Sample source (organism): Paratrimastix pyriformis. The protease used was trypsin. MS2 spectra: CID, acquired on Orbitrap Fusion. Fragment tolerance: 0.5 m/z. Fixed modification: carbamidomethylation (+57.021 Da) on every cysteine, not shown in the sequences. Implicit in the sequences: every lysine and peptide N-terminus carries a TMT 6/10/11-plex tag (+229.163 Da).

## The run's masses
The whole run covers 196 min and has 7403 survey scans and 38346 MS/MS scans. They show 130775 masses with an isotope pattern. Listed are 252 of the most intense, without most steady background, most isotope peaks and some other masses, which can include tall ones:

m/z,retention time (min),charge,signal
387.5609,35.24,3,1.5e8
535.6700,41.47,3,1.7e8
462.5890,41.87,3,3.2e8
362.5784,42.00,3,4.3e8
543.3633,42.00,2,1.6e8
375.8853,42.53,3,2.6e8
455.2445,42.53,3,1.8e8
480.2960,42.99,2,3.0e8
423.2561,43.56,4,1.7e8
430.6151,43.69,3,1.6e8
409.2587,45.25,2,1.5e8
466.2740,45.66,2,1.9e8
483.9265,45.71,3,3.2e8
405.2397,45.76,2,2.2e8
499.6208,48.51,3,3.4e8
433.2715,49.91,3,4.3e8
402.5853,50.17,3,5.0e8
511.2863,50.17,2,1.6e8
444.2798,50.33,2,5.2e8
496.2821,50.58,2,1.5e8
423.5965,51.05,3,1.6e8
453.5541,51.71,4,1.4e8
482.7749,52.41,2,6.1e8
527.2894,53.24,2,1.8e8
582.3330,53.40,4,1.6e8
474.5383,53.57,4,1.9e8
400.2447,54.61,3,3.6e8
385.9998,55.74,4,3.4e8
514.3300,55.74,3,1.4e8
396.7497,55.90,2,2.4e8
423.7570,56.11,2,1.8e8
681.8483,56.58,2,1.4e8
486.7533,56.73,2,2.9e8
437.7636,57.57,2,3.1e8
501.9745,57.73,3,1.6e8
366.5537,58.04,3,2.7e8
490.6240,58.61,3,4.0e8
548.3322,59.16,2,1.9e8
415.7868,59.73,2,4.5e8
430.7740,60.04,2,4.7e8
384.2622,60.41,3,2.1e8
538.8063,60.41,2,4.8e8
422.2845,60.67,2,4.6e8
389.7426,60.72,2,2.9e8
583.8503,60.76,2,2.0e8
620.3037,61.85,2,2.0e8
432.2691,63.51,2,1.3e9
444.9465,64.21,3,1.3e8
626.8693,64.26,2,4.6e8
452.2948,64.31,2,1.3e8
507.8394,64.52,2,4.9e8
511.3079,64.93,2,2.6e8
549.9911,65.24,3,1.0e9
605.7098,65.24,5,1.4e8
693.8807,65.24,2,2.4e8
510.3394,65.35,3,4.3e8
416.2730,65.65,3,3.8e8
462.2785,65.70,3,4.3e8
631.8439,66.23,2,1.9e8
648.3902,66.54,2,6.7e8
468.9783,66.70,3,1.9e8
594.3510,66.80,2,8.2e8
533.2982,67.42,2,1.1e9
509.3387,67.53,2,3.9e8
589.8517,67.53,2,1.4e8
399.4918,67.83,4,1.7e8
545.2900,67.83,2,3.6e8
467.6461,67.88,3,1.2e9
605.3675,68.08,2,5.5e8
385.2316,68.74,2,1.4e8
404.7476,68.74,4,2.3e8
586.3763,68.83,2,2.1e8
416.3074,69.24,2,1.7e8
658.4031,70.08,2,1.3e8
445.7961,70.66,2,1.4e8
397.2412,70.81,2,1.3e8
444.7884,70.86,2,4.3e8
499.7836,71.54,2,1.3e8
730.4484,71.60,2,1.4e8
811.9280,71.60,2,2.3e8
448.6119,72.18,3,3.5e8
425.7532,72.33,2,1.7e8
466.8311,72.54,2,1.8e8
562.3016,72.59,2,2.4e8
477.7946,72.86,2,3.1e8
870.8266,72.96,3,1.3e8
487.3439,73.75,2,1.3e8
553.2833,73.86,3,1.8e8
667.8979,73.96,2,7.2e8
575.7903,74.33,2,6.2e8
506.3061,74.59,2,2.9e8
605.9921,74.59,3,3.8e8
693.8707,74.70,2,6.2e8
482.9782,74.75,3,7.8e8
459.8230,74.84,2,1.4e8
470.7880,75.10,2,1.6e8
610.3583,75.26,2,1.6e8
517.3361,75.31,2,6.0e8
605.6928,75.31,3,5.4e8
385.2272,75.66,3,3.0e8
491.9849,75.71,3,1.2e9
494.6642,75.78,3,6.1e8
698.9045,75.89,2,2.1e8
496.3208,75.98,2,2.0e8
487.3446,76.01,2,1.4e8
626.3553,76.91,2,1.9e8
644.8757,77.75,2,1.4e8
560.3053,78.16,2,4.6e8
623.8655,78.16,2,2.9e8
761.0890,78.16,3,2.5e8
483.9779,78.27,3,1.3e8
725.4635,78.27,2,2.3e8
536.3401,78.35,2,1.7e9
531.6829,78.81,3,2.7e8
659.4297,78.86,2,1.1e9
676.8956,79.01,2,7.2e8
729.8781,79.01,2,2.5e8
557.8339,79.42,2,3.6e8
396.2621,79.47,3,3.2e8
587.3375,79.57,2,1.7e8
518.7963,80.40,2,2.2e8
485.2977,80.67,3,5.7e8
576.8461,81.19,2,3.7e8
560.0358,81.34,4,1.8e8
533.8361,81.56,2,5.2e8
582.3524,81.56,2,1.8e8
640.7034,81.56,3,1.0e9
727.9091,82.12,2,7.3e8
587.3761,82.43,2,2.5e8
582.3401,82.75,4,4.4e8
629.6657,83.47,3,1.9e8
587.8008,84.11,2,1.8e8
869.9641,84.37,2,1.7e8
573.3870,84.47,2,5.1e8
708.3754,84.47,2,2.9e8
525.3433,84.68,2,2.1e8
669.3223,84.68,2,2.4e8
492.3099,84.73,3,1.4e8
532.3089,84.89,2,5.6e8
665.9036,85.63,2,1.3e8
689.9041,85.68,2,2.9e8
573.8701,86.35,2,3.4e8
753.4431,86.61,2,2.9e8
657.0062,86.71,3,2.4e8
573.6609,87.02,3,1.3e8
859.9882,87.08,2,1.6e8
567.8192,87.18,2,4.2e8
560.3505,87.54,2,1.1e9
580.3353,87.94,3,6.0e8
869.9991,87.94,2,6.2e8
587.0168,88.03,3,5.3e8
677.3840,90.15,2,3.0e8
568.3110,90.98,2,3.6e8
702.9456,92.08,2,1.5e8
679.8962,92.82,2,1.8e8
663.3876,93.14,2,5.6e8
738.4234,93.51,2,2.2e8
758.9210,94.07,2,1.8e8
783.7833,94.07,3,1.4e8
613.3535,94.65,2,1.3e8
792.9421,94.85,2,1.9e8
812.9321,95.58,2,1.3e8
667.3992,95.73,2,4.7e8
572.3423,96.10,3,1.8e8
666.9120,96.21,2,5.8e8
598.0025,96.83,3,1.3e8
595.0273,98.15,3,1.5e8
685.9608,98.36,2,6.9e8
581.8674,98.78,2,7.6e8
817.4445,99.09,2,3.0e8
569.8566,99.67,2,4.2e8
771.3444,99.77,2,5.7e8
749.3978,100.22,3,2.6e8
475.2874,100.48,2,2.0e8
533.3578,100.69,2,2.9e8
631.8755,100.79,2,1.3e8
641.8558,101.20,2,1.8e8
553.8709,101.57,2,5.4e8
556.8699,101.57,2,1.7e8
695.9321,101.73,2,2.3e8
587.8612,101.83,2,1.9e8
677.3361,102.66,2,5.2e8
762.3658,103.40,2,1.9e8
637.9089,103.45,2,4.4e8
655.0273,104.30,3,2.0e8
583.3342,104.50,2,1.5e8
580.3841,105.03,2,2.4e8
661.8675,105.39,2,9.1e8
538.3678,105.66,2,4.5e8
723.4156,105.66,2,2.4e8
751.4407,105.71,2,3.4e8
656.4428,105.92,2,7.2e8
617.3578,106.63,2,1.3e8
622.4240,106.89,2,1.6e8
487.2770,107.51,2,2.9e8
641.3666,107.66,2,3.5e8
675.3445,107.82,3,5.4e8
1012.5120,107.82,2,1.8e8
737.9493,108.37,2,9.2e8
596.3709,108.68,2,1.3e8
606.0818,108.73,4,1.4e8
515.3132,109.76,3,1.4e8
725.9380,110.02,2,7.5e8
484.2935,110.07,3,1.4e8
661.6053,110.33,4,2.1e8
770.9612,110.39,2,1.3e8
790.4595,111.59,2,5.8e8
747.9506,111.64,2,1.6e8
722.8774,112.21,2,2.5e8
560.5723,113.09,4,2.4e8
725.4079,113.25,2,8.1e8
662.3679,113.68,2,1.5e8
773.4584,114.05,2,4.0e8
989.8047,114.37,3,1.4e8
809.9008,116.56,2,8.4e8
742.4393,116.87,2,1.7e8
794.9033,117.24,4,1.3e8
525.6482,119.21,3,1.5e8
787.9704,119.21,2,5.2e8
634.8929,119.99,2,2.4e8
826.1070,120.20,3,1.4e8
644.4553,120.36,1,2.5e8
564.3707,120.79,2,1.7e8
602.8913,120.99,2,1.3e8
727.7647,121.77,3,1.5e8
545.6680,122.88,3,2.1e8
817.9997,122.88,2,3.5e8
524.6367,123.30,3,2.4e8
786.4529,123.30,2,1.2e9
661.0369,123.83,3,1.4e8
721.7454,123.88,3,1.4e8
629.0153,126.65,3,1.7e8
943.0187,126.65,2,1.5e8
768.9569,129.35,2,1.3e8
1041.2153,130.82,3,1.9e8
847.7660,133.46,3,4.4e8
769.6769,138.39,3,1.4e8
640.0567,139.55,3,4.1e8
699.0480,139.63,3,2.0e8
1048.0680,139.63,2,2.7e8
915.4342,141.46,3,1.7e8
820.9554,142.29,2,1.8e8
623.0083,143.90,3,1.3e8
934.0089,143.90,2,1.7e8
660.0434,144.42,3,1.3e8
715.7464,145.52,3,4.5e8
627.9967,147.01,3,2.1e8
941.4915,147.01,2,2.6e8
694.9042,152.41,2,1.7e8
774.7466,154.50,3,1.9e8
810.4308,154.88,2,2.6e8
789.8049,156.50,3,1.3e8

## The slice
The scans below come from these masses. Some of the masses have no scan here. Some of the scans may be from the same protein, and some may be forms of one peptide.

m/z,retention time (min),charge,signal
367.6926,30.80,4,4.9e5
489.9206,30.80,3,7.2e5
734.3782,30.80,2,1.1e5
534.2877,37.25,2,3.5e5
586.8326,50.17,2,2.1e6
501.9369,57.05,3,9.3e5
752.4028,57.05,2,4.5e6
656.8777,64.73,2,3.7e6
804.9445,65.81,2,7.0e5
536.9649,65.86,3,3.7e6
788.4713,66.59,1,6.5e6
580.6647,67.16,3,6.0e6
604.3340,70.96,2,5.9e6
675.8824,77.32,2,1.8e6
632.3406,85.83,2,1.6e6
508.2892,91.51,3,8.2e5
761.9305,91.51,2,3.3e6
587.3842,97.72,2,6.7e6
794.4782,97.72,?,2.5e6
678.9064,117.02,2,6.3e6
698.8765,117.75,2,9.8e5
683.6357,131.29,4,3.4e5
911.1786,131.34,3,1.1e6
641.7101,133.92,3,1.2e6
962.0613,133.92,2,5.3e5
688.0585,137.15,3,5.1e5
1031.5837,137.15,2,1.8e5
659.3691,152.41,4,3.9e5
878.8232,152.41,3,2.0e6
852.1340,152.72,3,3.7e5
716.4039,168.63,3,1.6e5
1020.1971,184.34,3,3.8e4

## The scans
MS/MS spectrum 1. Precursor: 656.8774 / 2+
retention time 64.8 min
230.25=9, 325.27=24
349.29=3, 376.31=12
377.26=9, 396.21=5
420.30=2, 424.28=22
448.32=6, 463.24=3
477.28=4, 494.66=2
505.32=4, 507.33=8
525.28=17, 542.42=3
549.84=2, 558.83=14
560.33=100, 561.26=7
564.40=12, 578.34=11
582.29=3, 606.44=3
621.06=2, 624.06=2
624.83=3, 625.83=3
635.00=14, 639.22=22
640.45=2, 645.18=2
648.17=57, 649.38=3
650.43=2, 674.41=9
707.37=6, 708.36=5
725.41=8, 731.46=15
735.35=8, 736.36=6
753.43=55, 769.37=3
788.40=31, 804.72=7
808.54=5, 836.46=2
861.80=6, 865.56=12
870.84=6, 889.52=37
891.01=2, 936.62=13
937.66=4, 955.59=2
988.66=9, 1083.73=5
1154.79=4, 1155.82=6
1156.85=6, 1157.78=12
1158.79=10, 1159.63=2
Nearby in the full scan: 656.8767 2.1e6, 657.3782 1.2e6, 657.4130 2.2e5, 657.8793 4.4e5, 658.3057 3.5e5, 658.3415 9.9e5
Peptide candidates:
1. FAGTETTK - 99%
Source protein: Ecotropic viral integration site 5 protein (PAPYR_11138, A0ABQ8U7C1)
Interpreted peaks: 560.33 -> y3-H2O | 648.17 -> parent-H2O^2 | 424.28 -> y6-H2O^2 | 936.62 -> y7 | 865.56 -> y6 | 376.31 -> y1 | 578.34 -> y3 | 735.35 -> b5 | 561.26 -> y3-H2O M+1 | 448.32 -> b2 | 505.32 -> b3 | 349.29 -> a1 | 606.44 -> b4 | 836.46 -> b6 | 420.30 -> a2

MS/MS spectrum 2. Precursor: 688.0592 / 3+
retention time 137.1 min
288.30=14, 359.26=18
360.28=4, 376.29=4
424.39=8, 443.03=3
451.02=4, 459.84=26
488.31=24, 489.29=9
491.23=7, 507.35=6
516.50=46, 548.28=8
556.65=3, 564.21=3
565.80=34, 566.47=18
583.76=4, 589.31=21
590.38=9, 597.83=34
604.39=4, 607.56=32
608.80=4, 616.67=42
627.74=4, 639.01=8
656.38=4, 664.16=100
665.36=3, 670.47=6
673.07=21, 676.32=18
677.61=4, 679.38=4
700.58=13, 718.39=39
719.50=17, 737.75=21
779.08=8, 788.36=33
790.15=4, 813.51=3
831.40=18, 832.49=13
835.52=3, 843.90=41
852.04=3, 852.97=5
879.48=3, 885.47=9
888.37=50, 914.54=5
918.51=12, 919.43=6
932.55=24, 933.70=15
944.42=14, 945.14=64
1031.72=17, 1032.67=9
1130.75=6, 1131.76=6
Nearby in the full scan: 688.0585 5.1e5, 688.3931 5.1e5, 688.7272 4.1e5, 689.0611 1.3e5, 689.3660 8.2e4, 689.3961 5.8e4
Peptide candidates:
1. VSTSSVGALVTLETEAIR - 99%
Source protein: Coiled-coil domain-containing protein (DUF2037) (PAPYR_3287, A0ABQ8UQC3)
Interpreted peaks: 664.16 -> b12-H2O^2 | 888.37 -> b16^2 | 516.50 -> y9^2 or b9^2 | 616.67 -> b11^2 | 718.39 -> y6 | 565.80 -> b10^2 | 788.36 -> b14^2 | 607.56 -> b11-H2O^2 | 459.84 -> b8^2 | 932.55 -> y8 | 488.31 -> y4 | 737.75 -> b13^2 | 589.31 -> y5 | 673.07 -> b12^2 | 359.26 -> y3 | 831.40 -> y7 | 1031.72 -> b9 or y9 | 719.50 -> y6 M+1 | 933.70 -> y8 M+1 | 288.30 -> y2 | 944.42 -> b17^2 | 918.51 -> b8 | 590.38 -> y5 M+1 | 424.39 -> b7^2 | 779.08 -> b14-H2O^2 | 1130.75 -> b10 | 919.43 -> b8 M+1 | 914.54 -> y8-H2O | 604.39 -> b4 | 360.28 -> y3 M+1 | 813.51 -> y7-H2O

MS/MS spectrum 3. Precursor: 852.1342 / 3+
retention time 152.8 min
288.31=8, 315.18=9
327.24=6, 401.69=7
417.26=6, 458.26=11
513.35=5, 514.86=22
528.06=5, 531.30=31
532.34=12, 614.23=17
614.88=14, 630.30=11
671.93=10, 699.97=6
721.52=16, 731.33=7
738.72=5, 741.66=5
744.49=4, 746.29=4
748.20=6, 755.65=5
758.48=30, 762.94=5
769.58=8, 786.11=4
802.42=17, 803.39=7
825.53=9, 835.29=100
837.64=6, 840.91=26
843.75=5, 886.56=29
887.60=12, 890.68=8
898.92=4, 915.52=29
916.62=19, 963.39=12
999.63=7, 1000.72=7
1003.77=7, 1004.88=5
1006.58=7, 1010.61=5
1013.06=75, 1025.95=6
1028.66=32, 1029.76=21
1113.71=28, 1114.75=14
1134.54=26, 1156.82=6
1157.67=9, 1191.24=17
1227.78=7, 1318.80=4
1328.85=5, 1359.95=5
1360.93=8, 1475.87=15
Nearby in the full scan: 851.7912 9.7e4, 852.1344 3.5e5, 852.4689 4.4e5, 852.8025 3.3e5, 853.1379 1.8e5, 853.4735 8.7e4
Peptide candidates:
1. DICLALIQADVNIQQVNELR - 99%
Source protein: signal-recognition-particle GTPase (PAPYR_2106, A0ABQ8UQT5)
Interpreted peaks: 835.29 -> b13^2 | 1028.66 -> b7 | 531.30 -> y4 | 758.48 -> y6 | 886.56 -> y7 | 915.52 -> b6 | 1113.71 -> y9 | 1134.54 -> b18^2 | 514.86 -> b7^2 | 1029.76 -> b7 M+1 | 916.62 -> b6 M+1 | 802.42 -> b5 | 721.52 -> b11^2 | 1114.75 -> y9 M+1 | 532.34 -> y4 M+1 | 887.60 -> y7 M+1 | 963.39 -> b15^2 | 458.26 -> b2 | 630.30 -> y5 | 671.93 -> b10^2 | 288.31 -> y2 | 769.58 -> b12-H2O^2 | 731.33 -> b4 | 1227.78 -> b9 | 803.39 -> b5 M+1 | 1003.77 -> b16-H2O^2 | 999.63 -> y8 | 417.26 -> y3 | 699.97 -> y12^2 | 1156.82 -> b8 | 513.35 -> y4-H2O | 1010.61 -> b7-H2O | 898.92 -> b14^2

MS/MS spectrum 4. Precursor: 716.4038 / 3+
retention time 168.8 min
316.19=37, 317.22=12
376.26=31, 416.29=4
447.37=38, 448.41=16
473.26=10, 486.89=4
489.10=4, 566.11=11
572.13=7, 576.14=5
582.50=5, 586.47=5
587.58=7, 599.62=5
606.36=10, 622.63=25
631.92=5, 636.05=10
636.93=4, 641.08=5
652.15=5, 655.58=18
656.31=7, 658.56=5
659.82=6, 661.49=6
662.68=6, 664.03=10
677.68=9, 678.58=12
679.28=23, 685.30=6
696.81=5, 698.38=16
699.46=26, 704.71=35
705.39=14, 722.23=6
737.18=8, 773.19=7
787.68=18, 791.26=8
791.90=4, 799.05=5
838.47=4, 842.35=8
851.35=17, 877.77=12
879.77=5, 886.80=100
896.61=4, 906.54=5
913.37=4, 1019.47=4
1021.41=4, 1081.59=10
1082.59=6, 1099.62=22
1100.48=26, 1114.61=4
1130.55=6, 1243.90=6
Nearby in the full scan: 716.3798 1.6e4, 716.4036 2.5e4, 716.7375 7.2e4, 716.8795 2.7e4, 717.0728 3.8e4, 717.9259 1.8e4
Peptide candidates:
1. FAFSGFPFLLDTQAK - 90%
Source protein: HECT-type E3 ubiquitin transferase (PAPYR_6785, A0ABQ8ULL0)
Interpreted peaks: 447.37 -> y2 | 704.71 -> y10^2 | 376.26 -> y1 | 622.63 -> b9^2 or y9-H2O^2 | 679.28 -> b10^2 | 851.35 -> b13^2 | 877.77 -> b14-H2O^2 or y14-NH3^2 | 566.11 -> b8^2 | 1130.55 -> b8 | 658.56 -> y4-H2O

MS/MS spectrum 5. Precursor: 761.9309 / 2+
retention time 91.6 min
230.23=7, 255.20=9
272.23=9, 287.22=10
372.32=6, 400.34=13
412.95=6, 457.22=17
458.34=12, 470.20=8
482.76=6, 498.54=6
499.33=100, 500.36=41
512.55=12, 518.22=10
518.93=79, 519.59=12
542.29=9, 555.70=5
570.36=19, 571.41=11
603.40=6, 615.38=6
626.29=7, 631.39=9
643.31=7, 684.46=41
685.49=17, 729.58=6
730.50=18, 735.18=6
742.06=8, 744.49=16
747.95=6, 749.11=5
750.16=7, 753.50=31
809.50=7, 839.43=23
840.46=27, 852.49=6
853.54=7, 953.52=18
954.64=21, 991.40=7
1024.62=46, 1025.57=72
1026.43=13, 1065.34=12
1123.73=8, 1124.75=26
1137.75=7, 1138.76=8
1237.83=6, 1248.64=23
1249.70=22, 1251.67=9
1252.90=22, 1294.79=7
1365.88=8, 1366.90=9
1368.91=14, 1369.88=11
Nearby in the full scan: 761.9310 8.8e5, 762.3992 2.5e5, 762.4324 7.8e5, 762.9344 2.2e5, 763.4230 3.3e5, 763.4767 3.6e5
Peptide candidates:
1. GLGINPAGDINPR - 99%
Source protein: signal-recognition-particle GTPase (PAPYR_2106, A0ABQ8UQT5)
Interpreted peaks: 499.33 -> y4 | 1024.62 -> b9 | 500.36 -> y4 M+1 | 684.46 -> b5 | 839.43 -> y8 | 570.36 -> b4 | 953.52 -> y9 | 457.22 -> b3 | 685.49 -> b5 M+1 | 400.34 -> b2 | 287.22 -> b1 | 1251.67 -> b11 | 272.23 -> y2 | 255.20 -> y2-NH3 | 1123.73 -> y11 | 1137.75 -> b10 | 372.32 -> a2 | 852.49 -> b7

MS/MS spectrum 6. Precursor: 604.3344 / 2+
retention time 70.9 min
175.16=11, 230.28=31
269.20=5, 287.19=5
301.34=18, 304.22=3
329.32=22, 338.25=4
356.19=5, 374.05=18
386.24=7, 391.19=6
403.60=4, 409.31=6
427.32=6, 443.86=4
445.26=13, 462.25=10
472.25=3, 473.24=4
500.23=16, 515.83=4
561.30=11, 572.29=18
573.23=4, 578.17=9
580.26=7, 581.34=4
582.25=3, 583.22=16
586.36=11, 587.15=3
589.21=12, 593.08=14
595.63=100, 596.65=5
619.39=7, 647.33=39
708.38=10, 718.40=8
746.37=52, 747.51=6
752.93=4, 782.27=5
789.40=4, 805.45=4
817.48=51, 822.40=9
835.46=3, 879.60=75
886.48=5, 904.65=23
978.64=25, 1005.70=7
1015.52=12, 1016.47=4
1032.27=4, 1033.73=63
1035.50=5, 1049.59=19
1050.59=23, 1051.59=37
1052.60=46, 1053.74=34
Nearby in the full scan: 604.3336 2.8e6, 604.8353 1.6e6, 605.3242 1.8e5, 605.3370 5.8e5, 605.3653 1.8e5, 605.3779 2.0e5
Peptide candidates:
1. VGNFVASER - 99%
Source protein: Ecotropic viral integration site 5 protein (PAPYR_11138, A0ABQ8U7C1)
Interpreted peaks: 595.63 -> parent-H2O^2 | 879.60 -> y8 | 1033.73 -> b8 | 746.37 -> b5 | 817.48 -> b6 | 647.33 -> b4 | 904.65 -> b7 | 329.32 -> b1 | 301.34 -> a1 | 500.23 -> b3 | 445.26 -> y4-NH3 | 1015.52 -> b8-H2O | 175.16 -> y1 | 561.30 -> y5 | 462.25 -> y4 | 708.38 -> y6 | 822.40 -> y7 | 718.40 -> a5 | 386.24 -> b2 | 619.39 -> a4 | 391.19 -> y3 | 747.51 -> b5 M+1 | 886.48 -> b7-H2O | 287.19 -> y2-NH3 | 805.45 -> y7-NH3 | 304.22 -> y2 | 472.25 -> a3

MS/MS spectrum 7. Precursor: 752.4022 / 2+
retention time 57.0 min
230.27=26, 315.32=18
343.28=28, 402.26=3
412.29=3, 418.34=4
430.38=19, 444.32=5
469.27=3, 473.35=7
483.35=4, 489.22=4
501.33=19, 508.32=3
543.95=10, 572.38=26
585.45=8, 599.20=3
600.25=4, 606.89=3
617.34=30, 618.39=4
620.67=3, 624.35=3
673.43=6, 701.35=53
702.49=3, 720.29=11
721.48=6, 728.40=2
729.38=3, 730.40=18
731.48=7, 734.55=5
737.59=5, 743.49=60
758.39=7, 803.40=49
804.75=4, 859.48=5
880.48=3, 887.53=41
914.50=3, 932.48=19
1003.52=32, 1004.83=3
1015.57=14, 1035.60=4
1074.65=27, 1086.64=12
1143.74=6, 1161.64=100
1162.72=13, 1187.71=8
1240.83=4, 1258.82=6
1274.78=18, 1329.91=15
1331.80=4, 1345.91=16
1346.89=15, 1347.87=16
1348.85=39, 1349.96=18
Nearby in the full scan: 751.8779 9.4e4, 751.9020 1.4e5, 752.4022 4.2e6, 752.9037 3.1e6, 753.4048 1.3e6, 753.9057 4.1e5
Peptide candidates:
1. ISAAEGEQATAAR - 99%
Source protein: Coiled-coil domain-containing protein (DUF2037) (PAPYR_3287, A0ABQ8UQC3)
Interpreted peaks: 1161.64 -> y12 | 743.49 -> parent-H2O^2 | 701.35 -> b5 | 803.40 -> y8 | 887.53 -> b7 | 1003.52 -> y10 | 617.34 -> y6 | 343.28 -> b1 | 1074.65 -> y11 | 572.38 -> b4 | 430.38 -> b2 | 501.33 -> b3 | 932.48 -> y9 | 315.32 -> a1 | 1015.57 -> b8 | 1162.72 -> y12 M+1 | 1086.64 -> b9 | 1187.71 -> b10 | 758.39 -> b6 | 473.35 -> a3 | 1258.82 -> b11 | 673.43 -> a5 | 859.48 -> a7 | 600.25 -> y6-NH3 | 483.35 -> b3-H2O | 489.22 -> y5 | 418.34 -> y4 | 618.39 -> y6 M+1 | 914.50 -> y9-H2O | 412.29 -> b2-H2O | 702.49 -> b5 M+1 | 729.38 -> y7-NH3 | 728.40 -> y7-H2O

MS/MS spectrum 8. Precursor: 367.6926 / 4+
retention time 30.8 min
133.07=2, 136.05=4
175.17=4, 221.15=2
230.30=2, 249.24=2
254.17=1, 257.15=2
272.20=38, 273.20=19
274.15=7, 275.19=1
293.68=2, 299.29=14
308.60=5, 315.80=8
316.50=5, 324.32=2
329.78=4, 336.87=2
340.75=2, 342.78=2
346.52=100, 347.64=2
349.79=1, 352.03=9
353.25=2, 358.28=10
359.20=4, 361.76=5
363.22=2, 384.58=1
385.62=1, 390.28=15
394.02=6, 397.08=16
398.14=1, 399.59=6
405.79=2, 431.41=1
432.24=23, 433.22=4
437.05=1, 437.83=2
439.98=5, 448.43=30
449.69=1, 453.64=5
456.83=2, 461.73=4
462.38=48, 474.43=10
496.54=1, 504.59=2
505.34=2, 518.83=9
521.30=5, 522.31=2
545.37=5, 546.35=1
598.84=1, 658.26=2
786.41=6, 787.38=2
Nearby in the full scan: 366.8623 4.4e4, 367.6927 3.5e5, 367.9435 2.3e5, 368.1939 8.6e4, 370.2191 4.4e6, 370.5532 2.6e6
Peptide candidates:
1. QYHQHLCPR - 99%
Source protein: Ecotropic viral integration site 5 protein (PAPYR_11138, A0ABQ8U7C1)
Interpreted peaks: 346.52 -> b6^3 | 462.38 -> b5^2 | 272.20 -> y2 | 432.24 -> y3 | 474.43 -> y7^2 | 358.28 -> b1 | 518.83 -> b6^2 | 786.41 -> b4 | 545.37 -> y4 | 521.30 -> b2 | 136.05 -> Y immonium | 175.17 -> y1 | 433.22 -> y3 M+1 | 329.78 -> b3^2 | 658.26 -> b3 | 405.79 -> y6^2 | 787.38 -> b4 M+1 | 522.31 -> b2 M+1 | 546.35 -> y4 M+1

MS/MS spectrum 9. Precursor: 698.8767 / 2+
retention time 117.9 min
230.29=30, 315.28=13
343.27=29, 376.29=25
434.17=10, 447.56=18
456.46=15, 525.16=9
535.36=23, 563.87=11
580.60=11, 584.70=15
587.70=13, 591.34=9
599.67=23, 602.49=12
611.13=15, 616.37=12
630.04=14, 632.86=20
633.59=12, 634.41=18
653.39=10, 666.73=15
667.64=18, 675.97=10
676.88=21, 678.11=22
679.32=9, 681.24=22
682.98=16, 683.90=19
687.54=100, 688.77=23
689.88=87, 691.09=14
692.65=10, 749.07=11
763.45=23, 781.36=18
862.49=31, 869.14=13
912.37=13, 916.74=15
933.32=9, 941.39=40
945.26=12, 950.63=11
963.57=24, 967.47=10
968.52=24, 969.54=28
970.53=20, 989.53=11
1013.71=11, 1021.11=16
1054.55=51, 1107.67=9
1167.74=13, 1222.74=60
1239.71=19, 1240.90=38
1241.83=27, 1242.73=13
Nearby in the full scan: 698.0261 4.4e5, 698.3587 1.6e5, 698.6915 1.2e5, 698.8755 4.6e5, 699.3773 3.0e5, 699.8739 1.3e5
Peptide candidates:
1. LLCFVTGSDR - 99%
Source protein: HECT-type E3 ubiquitin transferase (PAPYR_6785, A0ABQ8ULL0)
Interpreted peaks: 689.88 -> parent-H2O^2 | 1222.74 -> b9 | 1054.55 -> y9 | 941.39 -> y8 | 862.49 -> b5 | 343.27 -> b1 | 963.57 -> b6 | 535.36 -> y5 | 763.45 -> b4 | 634.41 -> y6 | 781.36 -> y7 | 456.46 -> b2 | 315.28 -> a1 | 616.37 -> b3 | 434.17 -> y4 | 1107.67 -> b8

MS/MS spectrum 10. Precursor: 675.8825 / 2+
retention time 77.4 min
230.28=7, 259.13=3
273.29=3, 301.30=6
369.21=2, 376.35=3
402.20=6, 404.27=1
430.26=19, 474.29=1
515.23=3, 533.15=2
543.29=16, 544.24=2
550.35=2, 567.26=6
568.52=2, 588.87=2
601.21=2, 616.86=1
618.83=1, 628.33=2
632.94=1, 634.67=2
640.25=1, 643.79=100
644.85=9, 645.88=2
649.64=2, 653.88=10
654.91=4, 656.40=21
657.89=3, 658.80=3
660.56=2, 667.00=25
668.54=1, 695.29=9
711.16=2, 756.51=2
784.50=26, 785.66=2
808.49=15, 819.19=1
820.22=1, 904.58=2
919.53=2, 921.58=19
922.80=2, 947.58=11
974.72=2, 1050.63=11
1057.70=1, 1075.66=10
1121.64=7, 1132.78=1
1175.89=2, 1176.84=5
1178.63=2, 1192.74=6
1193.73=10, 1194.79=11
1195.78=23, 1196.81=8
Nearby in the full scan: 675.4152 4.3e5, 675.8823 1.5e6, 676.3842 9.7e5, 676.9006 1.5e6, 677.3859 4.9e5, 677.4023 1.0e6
Peptide candidates:
1. AELIQYQTR - 99%
Source protein: Coiled-coil domain-containing protein (DUF2037) (PAPYR_3287, A0ABQ8UQC3)
Interpreted peaks: 784.50 -> b5 | 667.00 -> parent-H2O^2 | 656.40 -> b4 | 921.58 -> y7 | 430.26 -> b2 | 543.29 -> b3 | 808.49 -> y6 | 1050.63 -> y8 | 947.58 -> b6 | 1075.66 -> b7 | 695.29 -> y5 | 301.30 -> b1 | 402.20 -> a2 | 567.26 -> y4 | 1176.84 -> b8 | 273.29 -> a1 | 259.13 -> y2-NH3 | 515.23 -> a3 | 544.24 -> b3 M+1 | 785.66 -> b5 M+1 | 404.27 -> y3

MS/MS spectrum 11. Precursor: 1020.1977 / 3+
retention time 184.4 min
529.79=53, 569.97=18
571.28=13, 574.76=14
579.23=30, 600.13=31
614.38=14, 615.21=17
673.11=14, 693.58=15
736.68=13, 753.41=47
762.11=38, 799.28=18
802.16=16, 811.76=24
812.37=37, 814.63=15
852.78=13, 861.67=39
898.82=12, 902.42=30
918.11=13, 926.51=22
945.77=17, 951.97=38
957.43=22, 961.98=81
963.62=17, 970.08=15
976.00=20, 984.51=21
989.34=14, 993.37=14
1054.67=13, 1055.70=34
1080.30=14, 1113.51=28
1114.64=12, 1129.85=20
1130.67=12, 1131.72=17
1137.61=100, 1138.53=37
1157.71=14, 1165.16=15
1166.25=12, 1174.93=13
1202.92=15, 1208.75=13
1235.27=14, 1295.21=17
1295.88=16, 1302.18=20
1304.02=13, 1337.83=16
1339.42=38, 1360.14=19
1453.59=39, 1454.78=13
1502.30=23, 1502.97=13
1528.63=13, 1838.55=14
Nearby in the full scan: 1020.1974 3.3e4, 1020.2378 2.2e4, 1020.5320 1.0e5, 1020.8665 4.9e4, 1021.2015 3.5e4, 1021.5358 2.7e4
Peptide candidates:
1. DLPEDEGGAPVTLVVEAPQLAQFFMR - 60%
Source protein: Uncharacterized protein (PAPYR_6992, A0ABQ8UL63), if the peptide is right
Interpreted peaks: 1137.61 -> y9 | 961.98 -> b17^2 | 753.41 -> b13-H2O^2 | 861.67 -> b15^2 | 762.11 -> b13^2 | 812.37 -> b14^2 | 1138.53 -> y9 M+1 | 600.13 -> y4 | 1113.51 -> b9 | 957.43 -> a7 | 799.28 -> y6 or b5 | 1337.83 -> y11 | 1208.75 -> y10 | 1304.02 -> b23^2 | 1114.64 -> b9 M+1

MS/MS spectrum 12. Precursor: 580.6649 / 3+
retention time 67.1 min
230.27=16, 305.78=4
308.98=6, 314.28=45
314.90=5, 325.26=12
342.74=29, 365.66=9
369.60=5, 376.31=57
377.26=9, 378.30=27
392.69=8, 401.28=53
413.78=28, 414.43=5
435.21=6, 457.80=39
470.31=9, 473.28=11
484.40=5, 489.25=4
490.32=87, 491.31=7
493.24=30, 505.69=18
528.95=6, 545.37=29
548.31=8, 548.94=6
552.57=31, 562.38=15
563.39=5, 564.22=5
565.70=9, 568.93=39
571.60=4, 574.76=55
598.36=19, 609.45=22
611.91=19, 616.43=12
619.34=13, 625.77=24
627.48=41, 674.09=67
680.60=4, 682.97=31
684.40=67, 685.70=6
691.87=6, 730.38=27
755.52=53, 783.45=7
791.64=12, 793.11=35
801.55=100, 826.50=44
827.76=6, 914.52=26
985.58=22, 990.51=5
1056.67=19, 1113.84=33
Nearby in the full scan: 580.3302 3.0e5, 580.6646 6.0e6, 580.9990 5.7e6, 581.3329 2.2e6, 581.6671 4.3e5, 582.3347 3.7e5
Peptide candidates:
1. SLDANAIAAGHNK - 99%
Source protein: signal-recognition-particle GTPase (PAPYR_2106, A0ABQ8UQT5)
Interpreted peaks: 801.55 -> b6 | 490.32 -> y2 | 684.40 -> y4 | 674.09 -> b12-H2O^2 | 376.31 -> y1 | 574.76 -> parent-H2O^3 | 401.28 -> b6^2 | 755.52 -> y5 | 314.28 -> y3^2 or y7^3 | 826.50 -> y6 | 627.48 -> y3 | 457.80 -> b7^2 | 682.97 -> b12^2 | 493.24 -> b8^2 | 545.37 -> b3 | 342.74 -> y4^2 | 413.78 -> y6^2 | 378.30 -> y5^2 | 730.38 -> b5 | 914.52 -> b7 | 625.77 -> b11^2 | 609.45 -> y3-H2O | 985.58 -> b8 | 598.36 -> y10^2 or b4-H2O | 1056.67 -> b9 | 505.69 -> y8^2 | 616.43 -> b4 | 473.28 -> y2-NH3 | 377.26 -> y1 M+1 | 470.31 -> y7^2 | 548.31 -> b10-H2O^2 | 491.31 -> y2 M+1 | 783.45 -> b6-H2O | 528.95 -> b9^2 | 484.40 -> b8-H2O^2

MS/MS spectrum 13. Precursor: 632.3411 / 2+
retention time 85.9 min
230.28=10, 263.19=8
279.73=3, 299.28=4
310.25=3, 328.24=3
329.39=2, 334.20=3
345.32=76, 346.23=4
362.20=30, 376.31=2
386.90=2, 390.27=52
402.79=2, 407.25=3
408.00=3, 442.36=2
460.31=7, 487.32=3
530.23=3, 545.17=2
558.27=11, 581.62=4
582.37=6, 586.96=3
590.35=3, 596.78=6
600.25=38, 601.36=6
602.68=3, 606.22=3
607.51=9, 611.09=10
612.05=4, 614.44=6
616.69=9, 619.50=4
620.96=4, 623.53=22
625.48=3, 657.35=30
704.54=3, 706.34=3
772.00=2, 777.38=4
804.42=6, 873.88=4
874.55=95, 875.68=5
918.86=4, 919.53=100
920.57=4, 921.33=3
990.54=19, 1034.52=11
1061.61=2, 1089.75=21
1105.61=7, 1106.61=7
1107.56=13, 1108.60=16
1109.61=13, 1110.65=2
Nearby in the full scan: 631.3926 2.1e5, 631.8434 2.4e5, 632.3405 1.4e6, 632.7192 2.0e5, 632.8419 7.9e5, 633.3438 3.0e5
Peptide candidates:
1. CPAVFDAVR - 99%
Source protein: Ecotropic viral integration site 5 protein (PAPYR_11138, A0ABQ8U7C1)
Interpreted peaks: 919.53 -> b6 | 874.55 -> y8 | 345.32 -> y3 | 390.27 -> b1 | 362.20 -> a1 | 657.35 -> b4 | 623.53 -> parent-H2O^2 | 1089.75 -> b8 | 990.54 -> b7 | 558.27 -> b3 | 607.51 -> y5 | 460.31 -> y4 | 804.42 -> b5 | 875.68 -> y8 M+1 | 920.57 -> b6 M+1 | 590.35 -> y5-NH3 | 328.24 -> y3-NH3 | 487.32 -> b2 | 1061.61 -> a8 | 442.36 -> y4-H2O

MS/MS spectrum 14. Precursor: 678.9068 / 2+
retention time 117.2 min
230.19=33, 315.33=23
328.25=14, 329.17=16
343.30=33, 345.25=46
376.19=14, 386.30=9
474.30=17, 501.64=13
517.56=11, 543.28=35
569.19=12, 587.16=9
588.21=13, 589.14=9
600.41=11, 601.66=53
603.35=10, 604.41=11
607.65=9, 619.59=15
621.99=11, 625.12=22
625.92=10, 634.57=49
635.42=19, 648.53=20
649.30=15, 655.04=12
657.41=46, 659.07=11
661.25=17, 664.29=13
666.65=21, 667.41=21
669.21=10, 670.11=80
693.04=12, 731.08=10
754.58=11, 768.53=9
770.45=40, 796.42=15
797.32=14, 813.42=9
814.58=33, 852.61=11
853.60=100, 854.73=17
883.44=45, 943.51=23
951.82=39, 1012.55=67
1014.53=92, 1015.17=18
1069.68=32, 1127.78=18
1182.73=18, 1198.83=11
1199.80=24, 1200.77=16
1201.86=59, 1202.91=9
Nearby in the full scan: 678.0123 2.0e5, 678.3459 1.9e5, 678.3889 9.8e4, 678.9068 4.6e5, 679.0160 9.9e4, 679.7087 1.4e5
Peptide candidates:
1. IAENIIEGLR - 99%
Source protein: Coiled-coil domain-containing protein (DUF2037) (PAPYR_3287, A0ABQ8UQC3)
Interpreted peaks: 1014.53 -> y9 | 670.11 -> parent-H2O^2 | 1012.55 -> b7 | 345.25 -> y3 | 657.41 -> b4 | 883.44 -> b6 | 770.45 -> b5 | 543.28 -> b3 | 343.30 -> b1 | 814.58 -> y7 | 1069.68 -> b8 | 315.33 -> a1 | 943.51 -> y8 | 1182.73 -> b9 | 474.30 -> y4 | 796.42 -> y7-H2O | 386.30 -> a2

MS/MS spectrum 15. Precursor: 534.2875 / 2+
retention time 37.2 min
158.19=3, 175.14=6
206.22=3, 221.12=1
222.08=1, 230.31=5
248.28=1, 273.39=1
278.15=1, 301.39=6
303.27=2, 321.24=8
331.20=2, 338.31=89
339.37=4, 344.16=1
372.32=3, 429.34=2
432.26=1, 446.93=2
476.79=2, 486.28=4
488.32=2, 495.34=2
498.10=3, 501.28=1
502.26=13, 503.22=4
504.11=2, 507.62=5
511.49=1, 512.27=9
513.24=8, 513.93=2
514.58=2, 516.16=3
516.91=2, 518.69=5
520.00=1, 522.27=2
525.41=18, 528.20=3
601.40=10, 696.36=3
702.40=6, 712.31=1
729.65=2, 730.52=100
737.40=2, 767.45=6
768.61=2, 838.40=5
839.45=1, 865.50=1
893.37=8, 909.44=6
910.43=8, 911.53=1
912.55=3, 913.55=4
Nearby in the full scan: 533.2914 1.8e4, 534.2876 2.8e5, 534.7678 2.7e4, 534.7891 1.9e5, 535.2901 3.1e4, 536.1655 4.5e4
Peptide candidates:
1. AAGTAEYR - 70%
Source protein: Sushi domain-containing protein (PAPYR_9033, A0ABQ8U9D5), if the peptide is right
Interpreted peaks: 730.52 -> b6 | 338.31 -> y2 | 525.41 -> parent-H2O^2 | 502.26 -> a4 | 601.40 -> b5 | 512.27 -> b4-H2O | 893.37 -> b7 | 321.24 -> y2-NH3 | 301.39 -> b1 | 767.45 -> y7 | 175.14 -> y1 | 696.36 -> y6 | 372.32 -> b2 | 158.19 -> y1-NH3 | 429.34 -> b3 | 768.61 -> y7 M+1

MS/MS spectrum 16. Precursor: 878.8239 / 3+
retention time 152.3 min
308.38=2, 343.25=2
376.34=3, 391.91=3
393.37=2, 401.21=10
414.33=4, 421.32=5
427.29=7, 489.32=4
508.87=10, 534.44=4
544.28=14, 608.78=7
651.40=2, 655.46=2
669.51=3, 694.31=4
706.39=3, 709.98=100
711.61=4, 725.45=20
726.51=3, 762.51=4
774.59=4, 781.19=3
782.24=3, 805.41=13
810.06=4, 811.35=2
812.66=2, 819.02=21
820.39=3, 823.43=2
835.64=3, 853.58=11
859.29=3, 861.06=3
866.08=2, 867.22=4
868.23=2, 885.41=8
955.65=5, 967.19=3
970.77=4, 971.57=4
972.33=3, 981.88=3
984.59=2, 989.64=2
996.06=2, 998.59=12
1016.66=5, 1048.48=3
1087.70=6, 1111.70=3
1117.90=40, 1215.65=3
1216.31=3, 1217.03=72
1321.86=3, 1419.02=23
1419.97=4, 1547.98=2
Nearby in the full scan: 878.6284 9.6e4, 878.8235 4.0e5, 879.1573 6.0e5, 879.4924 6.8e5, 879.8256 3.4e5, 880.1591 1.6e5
Peptide candidates:
1. LAPGTIAYAEPPLLLCPNLPER - 99%
Source protein: Ecotropic viral integration site 5 protein (PAPYR_11138, A0ABQ8U7C1)
Interpreted peaks: 709.98 -> y12^2 | 1117.90 -> b19^2 | 1419.02 -> y12 | 819.02 -> b14^2 | 725.45 -> y6 | 544.28 -> b9^2 | 998.59 -> y8 | 853.58 -> b7 | 508.87 -> b8^2 | 401.21 -> y3 | 885.41 -> y7 | 1087.70 -> b9 | 1016.66 -> b8 | 955.65 -> b16^2 | 762.51 -> b13^2 | 774.59 -> y13^2 | 1419.97 -> y12 M+1 | 414.33 -> b2 | 1321.86 -> y11 | 726.51 -> y6 M+1 | 669.51 -> b5 | 835.64 -> b7-H2O | 1111.70 -> y9 | 1547.98 -> y13 | 651.40 -> b5-H2O | 343.25 -> b1

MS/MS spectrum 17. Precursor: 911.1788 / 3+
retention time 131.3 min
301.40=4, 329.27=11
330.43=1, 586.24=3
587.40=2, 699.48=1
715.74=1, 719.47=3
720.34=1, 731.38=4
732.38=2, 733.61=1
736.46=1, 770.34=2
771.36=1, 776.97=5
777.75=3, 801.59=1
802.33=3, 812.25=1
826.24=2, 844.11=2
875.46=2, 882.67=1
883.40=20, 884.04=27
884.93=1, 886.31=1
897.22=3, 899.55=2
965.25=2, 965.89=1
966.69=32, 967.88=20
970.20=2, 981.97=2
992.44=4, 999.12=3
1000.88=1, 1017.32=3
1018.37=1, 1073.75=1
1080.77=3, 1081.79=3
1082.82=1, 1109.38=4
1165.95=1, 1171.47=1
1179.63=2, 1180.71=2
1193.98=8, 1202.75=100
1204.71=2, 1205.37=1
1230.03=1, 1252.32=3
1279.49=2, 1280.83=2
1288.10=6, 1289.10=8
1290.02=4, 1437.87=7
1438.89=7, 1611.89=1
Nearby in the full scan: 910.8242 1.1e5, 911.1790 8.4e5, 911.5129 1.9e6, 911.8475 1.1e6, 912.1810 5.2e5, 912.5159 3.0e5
Peptide candidates:
1. VPFYGEQENKDPVAIALAGVR - 99%
Source protein: signal-recognition-particle GTPase (PAPYR_2106, A0ABQ8UQT5)
Interpreted peaks: 966.69 -> y10 | 883.40 -> b11^2 | 967.88 -> y10 M+1 | 329.27 -> b1 | 1438.89 -> y12 | 776.97 -> y13^2 | 1109.38 -> b16^2 | 301.40 -> a1 | 1017.32 -> b14^2 | 586.24 -> y6 | 826.24 -> b10^2

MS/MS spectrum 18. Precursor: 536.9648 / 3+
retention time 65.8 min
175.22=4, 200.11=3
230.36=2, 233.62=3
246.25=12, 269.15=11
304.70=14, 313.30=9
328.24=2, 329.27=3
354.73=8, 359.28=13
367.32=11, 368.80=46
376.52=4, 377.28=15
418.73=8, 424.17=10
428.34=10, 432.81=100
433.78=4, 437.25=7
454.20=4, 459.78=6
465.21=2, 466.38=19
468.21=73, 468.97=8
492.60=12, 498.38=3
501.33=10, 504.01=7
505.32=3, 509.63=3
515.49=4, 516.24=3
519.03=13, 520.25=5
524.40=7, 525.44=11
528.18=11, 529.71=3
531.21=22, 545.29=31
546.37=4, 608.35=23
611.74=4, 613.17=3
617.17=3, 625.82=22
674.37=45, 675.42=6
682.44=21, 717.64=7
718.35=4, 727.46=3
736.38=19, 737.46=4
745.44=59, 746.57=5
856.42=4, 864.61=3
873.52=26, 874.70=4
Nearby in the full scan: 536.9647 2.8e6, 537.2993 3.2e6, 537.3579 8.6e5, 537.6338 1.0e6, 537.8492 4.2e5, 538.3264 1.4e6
Peptide candidates:
1. HVAAQQAEWLAR - 99%
Source protein: Uncharacterized protein (PAPYR_10120, A0ABQ8UCE1)
Interpreted peaks: 432.81 -> b6^2 | 468.21 -> b7^2 | 745.44 -> y6 | 368.80 -> b5^2 | 674.37 -> y5 | 545.29 -> y4 | 873.52 -> y7 | 608.35 -> b4 | 531.21 -> parent-H2O^3 | 625.82 -> b9^2 | 682.44 -> b10^2 | 466.38 -> b2 | 736.38 -> b5 | 304.70 -> b4^2 | 359.28 -> y3 | 246.25 -> y2 | 367.32 -> b1 | 269.15 -> b3^2 | 501.33 -> y8^2 | 428.34 -> y7-H2O^2 | 437.25 -> y7^2 | 675.42 -> y5 M+1 | 746.57 -> y6 M+1 | 856.42 -> y7-NH3 | 546.37 -> y4 M+1 | 175.22 -> y1 | 874.70 -> y7 M+1 | 737.46 -> b5 M+1 | 864.61 -> b6 | 727.46 -> y6-H2O

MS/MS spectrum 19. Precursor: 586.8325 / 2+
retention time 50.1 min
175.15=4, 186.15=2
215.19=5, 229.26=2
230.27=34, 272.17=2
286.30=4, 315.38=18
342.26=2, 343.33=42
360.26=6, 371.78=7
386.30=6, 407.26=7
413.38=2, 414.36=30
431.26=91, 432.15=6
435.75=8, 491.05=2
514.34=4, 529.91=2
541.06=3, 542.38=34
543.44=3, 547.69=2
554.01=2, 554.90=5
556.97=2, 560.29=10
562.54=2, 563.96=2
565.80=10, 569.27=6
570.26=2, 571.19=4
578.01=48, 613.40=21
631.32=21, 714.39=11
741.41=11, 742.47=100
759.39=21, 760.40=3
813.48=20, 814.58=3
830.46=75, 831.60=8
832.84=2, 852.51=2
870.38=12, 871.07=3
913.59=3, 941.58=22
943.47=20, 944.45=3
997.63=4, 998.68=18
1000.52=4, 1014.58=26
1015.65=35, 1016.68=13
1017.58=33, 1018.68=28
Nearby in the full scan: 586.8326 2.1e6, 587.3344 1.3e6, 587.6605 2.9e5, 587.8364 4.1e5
Peptide candidates:
1. LAQAEAGAGR - 99%
Source protein: Uncharacterized protein (PAPYR_10120, A0ABQ8UCE1)
Interpreted peaks: 742.47 -> b5 | 431.26 -> y5 | 830.46 -> y9 | 578.01 -> parent-H2O^2 | 343.33 -> b1 | 542.38 -> b3 | 414.36 -> b2 | 941.58 -> b8 | 613.40 -> b4 | 631.32 -> y7 | 759.39 -> y8 | 813.48 -> b6 | 998.68 -> b9 | 315.38 -> a1 | 870.38 -> b7 | 741.41 -> y8-H2O | 560.29 -> y6 | 831.60 -> y9 M+1 | 360.26 -> y4 | 386.30 -> a2 | 432.15 -> y5 M+1 | 215.19 -> y2-NH3 | 514.34 -> a3 | 175.15 -> y1 | 543.44 -> b3 M+1 | 913.59 -> a8 | 814.58 -> b6 M+1 | 760.40 -> y8 M+1 | 342.26 -> y4-H2O | 852.51 -> b7-H2O

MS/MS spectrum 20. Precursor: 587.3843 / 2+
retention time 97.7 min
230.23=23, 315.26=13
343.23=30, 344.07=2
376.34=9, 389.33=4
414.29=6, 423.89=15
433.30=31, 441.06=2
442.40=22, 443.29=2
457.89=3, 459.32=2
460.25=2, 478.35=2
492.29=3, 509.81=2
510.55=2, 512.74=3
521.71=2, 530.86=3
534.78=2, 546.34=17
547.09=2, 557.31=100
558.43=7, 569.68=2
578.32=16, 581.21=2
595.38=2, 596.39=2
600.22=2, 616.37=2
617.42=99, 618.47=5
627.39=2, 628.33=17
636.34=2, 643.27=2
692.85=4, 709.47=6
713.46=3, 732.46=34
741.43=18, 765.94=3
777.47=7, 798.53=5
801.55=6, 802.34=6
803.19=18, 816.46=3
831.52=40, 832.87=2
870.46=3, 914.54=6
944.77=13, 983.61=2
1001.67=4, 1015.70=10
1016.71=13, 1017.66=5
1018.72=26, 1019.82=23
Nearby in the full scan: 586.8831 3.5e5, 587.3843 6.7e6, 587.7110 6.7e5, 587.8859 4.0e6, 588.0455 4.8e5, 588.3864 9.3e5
Peptide candidates:
1. LVDALGK - 99%
Source protein: signal-recognition-particle GTPase (PAPYR_2106, A0ABQ8UQT5)
Interpreted peaks: 557.31 -> b3 | 617.42 -> y4 | 831.52 -> y6 | 732.46 -> y5 | 433.30 -> y2 | 343.23 -> b1 | 442.40 -> b2 | 741.43 -> b5 | 628.33 -> b4 | 546.34 -> y3 | 578.32 -> parent-H2O^2 | 315.26 -> a1 | 376.34 -> y1 | 558.43 -> b3 M+1 | 414.29 -> a2 | 798.53 -> b6 | 618.47 -> y4 M+1 | 713.46 -> a5 | 443.29 -> b2 M+1

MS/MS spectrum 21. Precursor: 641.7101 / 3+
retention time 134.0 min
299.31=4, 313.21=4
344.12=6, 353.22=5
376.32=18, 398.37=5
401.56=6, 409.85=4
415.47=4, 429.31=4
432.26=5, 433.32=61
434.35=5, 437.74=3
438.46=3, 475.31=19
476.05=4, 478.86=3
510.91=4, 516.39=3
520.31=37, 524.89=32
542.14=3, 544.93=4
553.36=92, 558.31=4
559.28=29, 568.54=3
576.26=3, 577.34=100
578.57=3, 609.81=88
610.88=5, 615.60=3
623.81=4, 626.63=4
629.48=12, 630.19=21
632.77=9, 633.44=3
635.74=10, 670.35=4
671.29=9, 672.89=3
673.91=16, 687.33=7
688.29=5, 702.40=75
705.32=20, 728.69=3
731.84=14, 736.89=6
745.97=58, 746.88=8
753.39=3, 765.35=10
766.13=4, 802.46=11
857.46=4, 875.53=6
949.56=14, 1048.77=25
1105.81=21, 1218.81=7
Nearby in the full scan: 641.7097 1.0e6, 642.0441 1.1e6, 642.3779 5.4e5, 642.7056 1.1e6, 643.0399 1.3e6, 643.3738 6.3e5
Peptide candidates:
1. TNIIMFVGLQGSGK - 99%
Source protein: signal-recognition-particle GTPase (PAPYR_2106, A0ABQ8UQT5)
Interpreted peaks: 577.34 -> y4 | 553.36 -> b8^2 | 609.81 -> b9^2 | 702.40 -> b11^2 | 433.32 -> y2 | 745.97 -> b12^2 | 520.31 -> y3 | 524.89 -> b7^2 | 559.28 -> y4-H2O | 705.32 -> y5 | 475.31 -> b6^2 | 376.32 -> y1 | 673.91 -> b10^2 | 949.56 -> b6 | 802.46 -> b5 | 635.74 -> parent-H2O^3 | 765.35 -> b13-H2O^2 | 687.33 -> y5-H2O | 1218.81 -> b9 | 736.89 -> b12-H2O^2 | 875.53 -> y7 | 434.35 -> y2 M+1 | 353.22 -> y5^2 | 429.31 -> y7-H2O^2 | 409.85 -> y6^2 | 558.31 -> b3 | 438.46 -> y7^2

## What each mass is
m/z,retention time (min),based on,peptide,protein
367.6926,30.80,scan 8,QYHQHLCPR,Ecotropic viral integration site 5 protein (A0ABQ8U7C1)
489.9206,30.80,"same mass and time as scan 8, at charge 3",QYHQHLCPR,Ecotropic viral integration site 5 protein (A0ABQ8U7C1)
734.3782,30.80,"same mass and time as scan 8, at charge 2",QYHQHLCPR,Ecotropic viral integration site 5 protein (A0ABQ8U7C1)
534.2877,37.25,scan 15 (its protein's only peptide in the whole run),AAGTAEYR (uncertain),"Sushi domain-containing protein (A0ABQ8U9D5), if the peptide is right (rests on one peptide)"
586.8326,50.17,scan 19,LAQAEAGAGR,Uncharacterized protein (A0ABQ8UCE1)
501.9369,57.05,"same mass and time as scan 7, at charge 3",ISAAEGEQATAAR,Coiled-coil domain-containing protein (DUF2037) (A0ABQ8UQC3)
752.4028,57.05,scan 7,ISAAEGEQATAAR,Coiled-coil domain-containing protein (DUF2037) (A0ABQ8UQC3)
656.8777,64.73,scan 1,FAGTETTK,Ecotropic viral integration site 5 protein (A0ABQ8U7C1)
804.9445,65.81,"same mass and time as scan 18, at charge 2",HVAAQQAEWLAR,Uncharacterized protein (A0ABQ8UCE1)
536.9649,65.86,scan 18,HVAAQQAEWLAR,Uncharacterized protein (A0ABQ8UCE1)
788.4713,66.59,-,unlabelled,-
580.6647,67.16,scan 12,SLDANAIAAGHNK,signal-recognition-particle GTPase (A0ABQ8UQT5)
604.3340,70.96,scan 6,VGNFVASER,Ecotropic viral integration site 5 protein (A0ABQ8U7C1)
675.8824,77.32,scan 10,AELIQYQTR,Coiled-coil domain-containing protein (DUF2037) (A0ABQ8UQC3)
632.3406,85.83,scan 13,CPAVFDAVR,Ecotropic viral integration site 5 protein (A0ABQ8U7C1)
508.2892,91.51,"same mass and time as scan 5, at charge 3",GLGINPAGDINPR,signal-recognition-particle GTPase (A0ABQ8UQT5)
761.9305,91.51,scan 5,GLGINPAGDINPR,signal-recognition-particle GTPase (A0ABQ8UQT5)
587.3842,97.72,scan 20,LVDALGK,signal-recognition-particle GTPase (A0ABQ8UQT5)
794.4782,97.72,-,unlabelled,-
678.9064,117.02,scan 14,IAENIIEGLR,Coiled-coil domain-containing protein (DUF2037) (A0ABQ8UQC3)
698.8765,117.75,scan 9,LLCFVTGSDR,HECT-type E3 ubiquitin transferase (A0ABQ8ULL0)
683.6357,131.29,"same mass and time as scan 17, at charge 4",VPFYGEQENKDPVAIALAGVR,signal-recognition-particle GTPase (A0ABQ8UQT5)
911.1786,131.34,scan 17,VPFYGEQENKDPVAIALAGVR,signal-recognition-particle GTPase (A0ABQ8UQT5)
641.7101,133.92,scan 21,TNIIMFVGLQGSGK,signal-recognition-particle GTPase (A0ABQ8UQT5)
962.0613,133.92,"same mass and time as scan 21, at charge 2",TNIIMFVGLQGSGK,signal-recognition-particle GTPase (A0ABQ8UQT5)
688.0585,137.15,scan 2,VSTSSVGALVTLETEAIR,Coiled-coil domain-containing protein (DUF2037) (A0ABQ8UQC3)
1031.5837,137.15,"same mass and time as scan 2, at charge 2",VSTSSVGALVTLETEAIR,Coiled-coil domain-containing protein (DUF2037) (A0ABQ8UQC3)
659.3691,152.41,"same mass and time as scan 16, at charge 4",LAPGTIAYAEPPLLLCPNLPER,Ecotropic viral integration site 5 protein (A0ABQ8U7C1)
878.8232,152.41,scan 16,LAPGTIAYAEPPLLLCPNLPER,Ecotropic viral integration site 5 protein (A0ABQ8U7C1)
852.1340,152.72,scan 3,DICLALIQADVNIQQVNELR,signal-recognition-particle GTPase (A0ABQ8UQT5)
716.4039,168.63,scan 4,FAFSGFPFLLDTQAK,HECT-type E3 ubiquitin transferase (A0ABQ8ULL0)
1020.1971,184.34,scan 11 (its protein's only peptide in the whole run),DLPEDEGGAPVTLVVEAPQLAQFFMR (uncertain),"Uncharacterized protein (A0ABQ8UL63), if the peptide is right (rests on one peptide)"

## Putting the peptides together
- Scans 1, 6, 8, 13 and 16: 5 peptides of Ecotropic viral integration site 5 protein (PAPYR_11138, A0ABQ8U7C1). These scans cover residues 595-602, 612-633, 708-716, 769-777 and 831-839 of its 981 residues.
- Scans 2, 7, 10 and 14: 4 peptides of Coiled-coil domain-containing protein (DUF2037) (PAPYR_3287, A0ABQ8UQC3). These scans cover residues 114-123, 262-274, 311-328 and 514-522 of its 768 residues.
- Scans 3, 5, 12, 17, 20 and 21: 6 peptides of signal-recognition-particle GTPase (PAPYR_2106, A0ABQ8UQT5). These scans cover residues 10-16, 34-53, 59-71, 101-114, 157-177 and 437-449 of its 511 residues.
- Scans 4 and 9: 2 peptides of HECT-type E3 ubiquitin transferase (PAPYR_6785, A0ABQ8ULL0). These scans cover residues 344-358 and 686-695 of its 754 residues.
- Scans 18 and 19: 2 peptides of Uncharacterized protein (PAPYR_10120, A0ABQ8UCE1). These scans cover residues 376-387 and 426-435 of its 633 residues.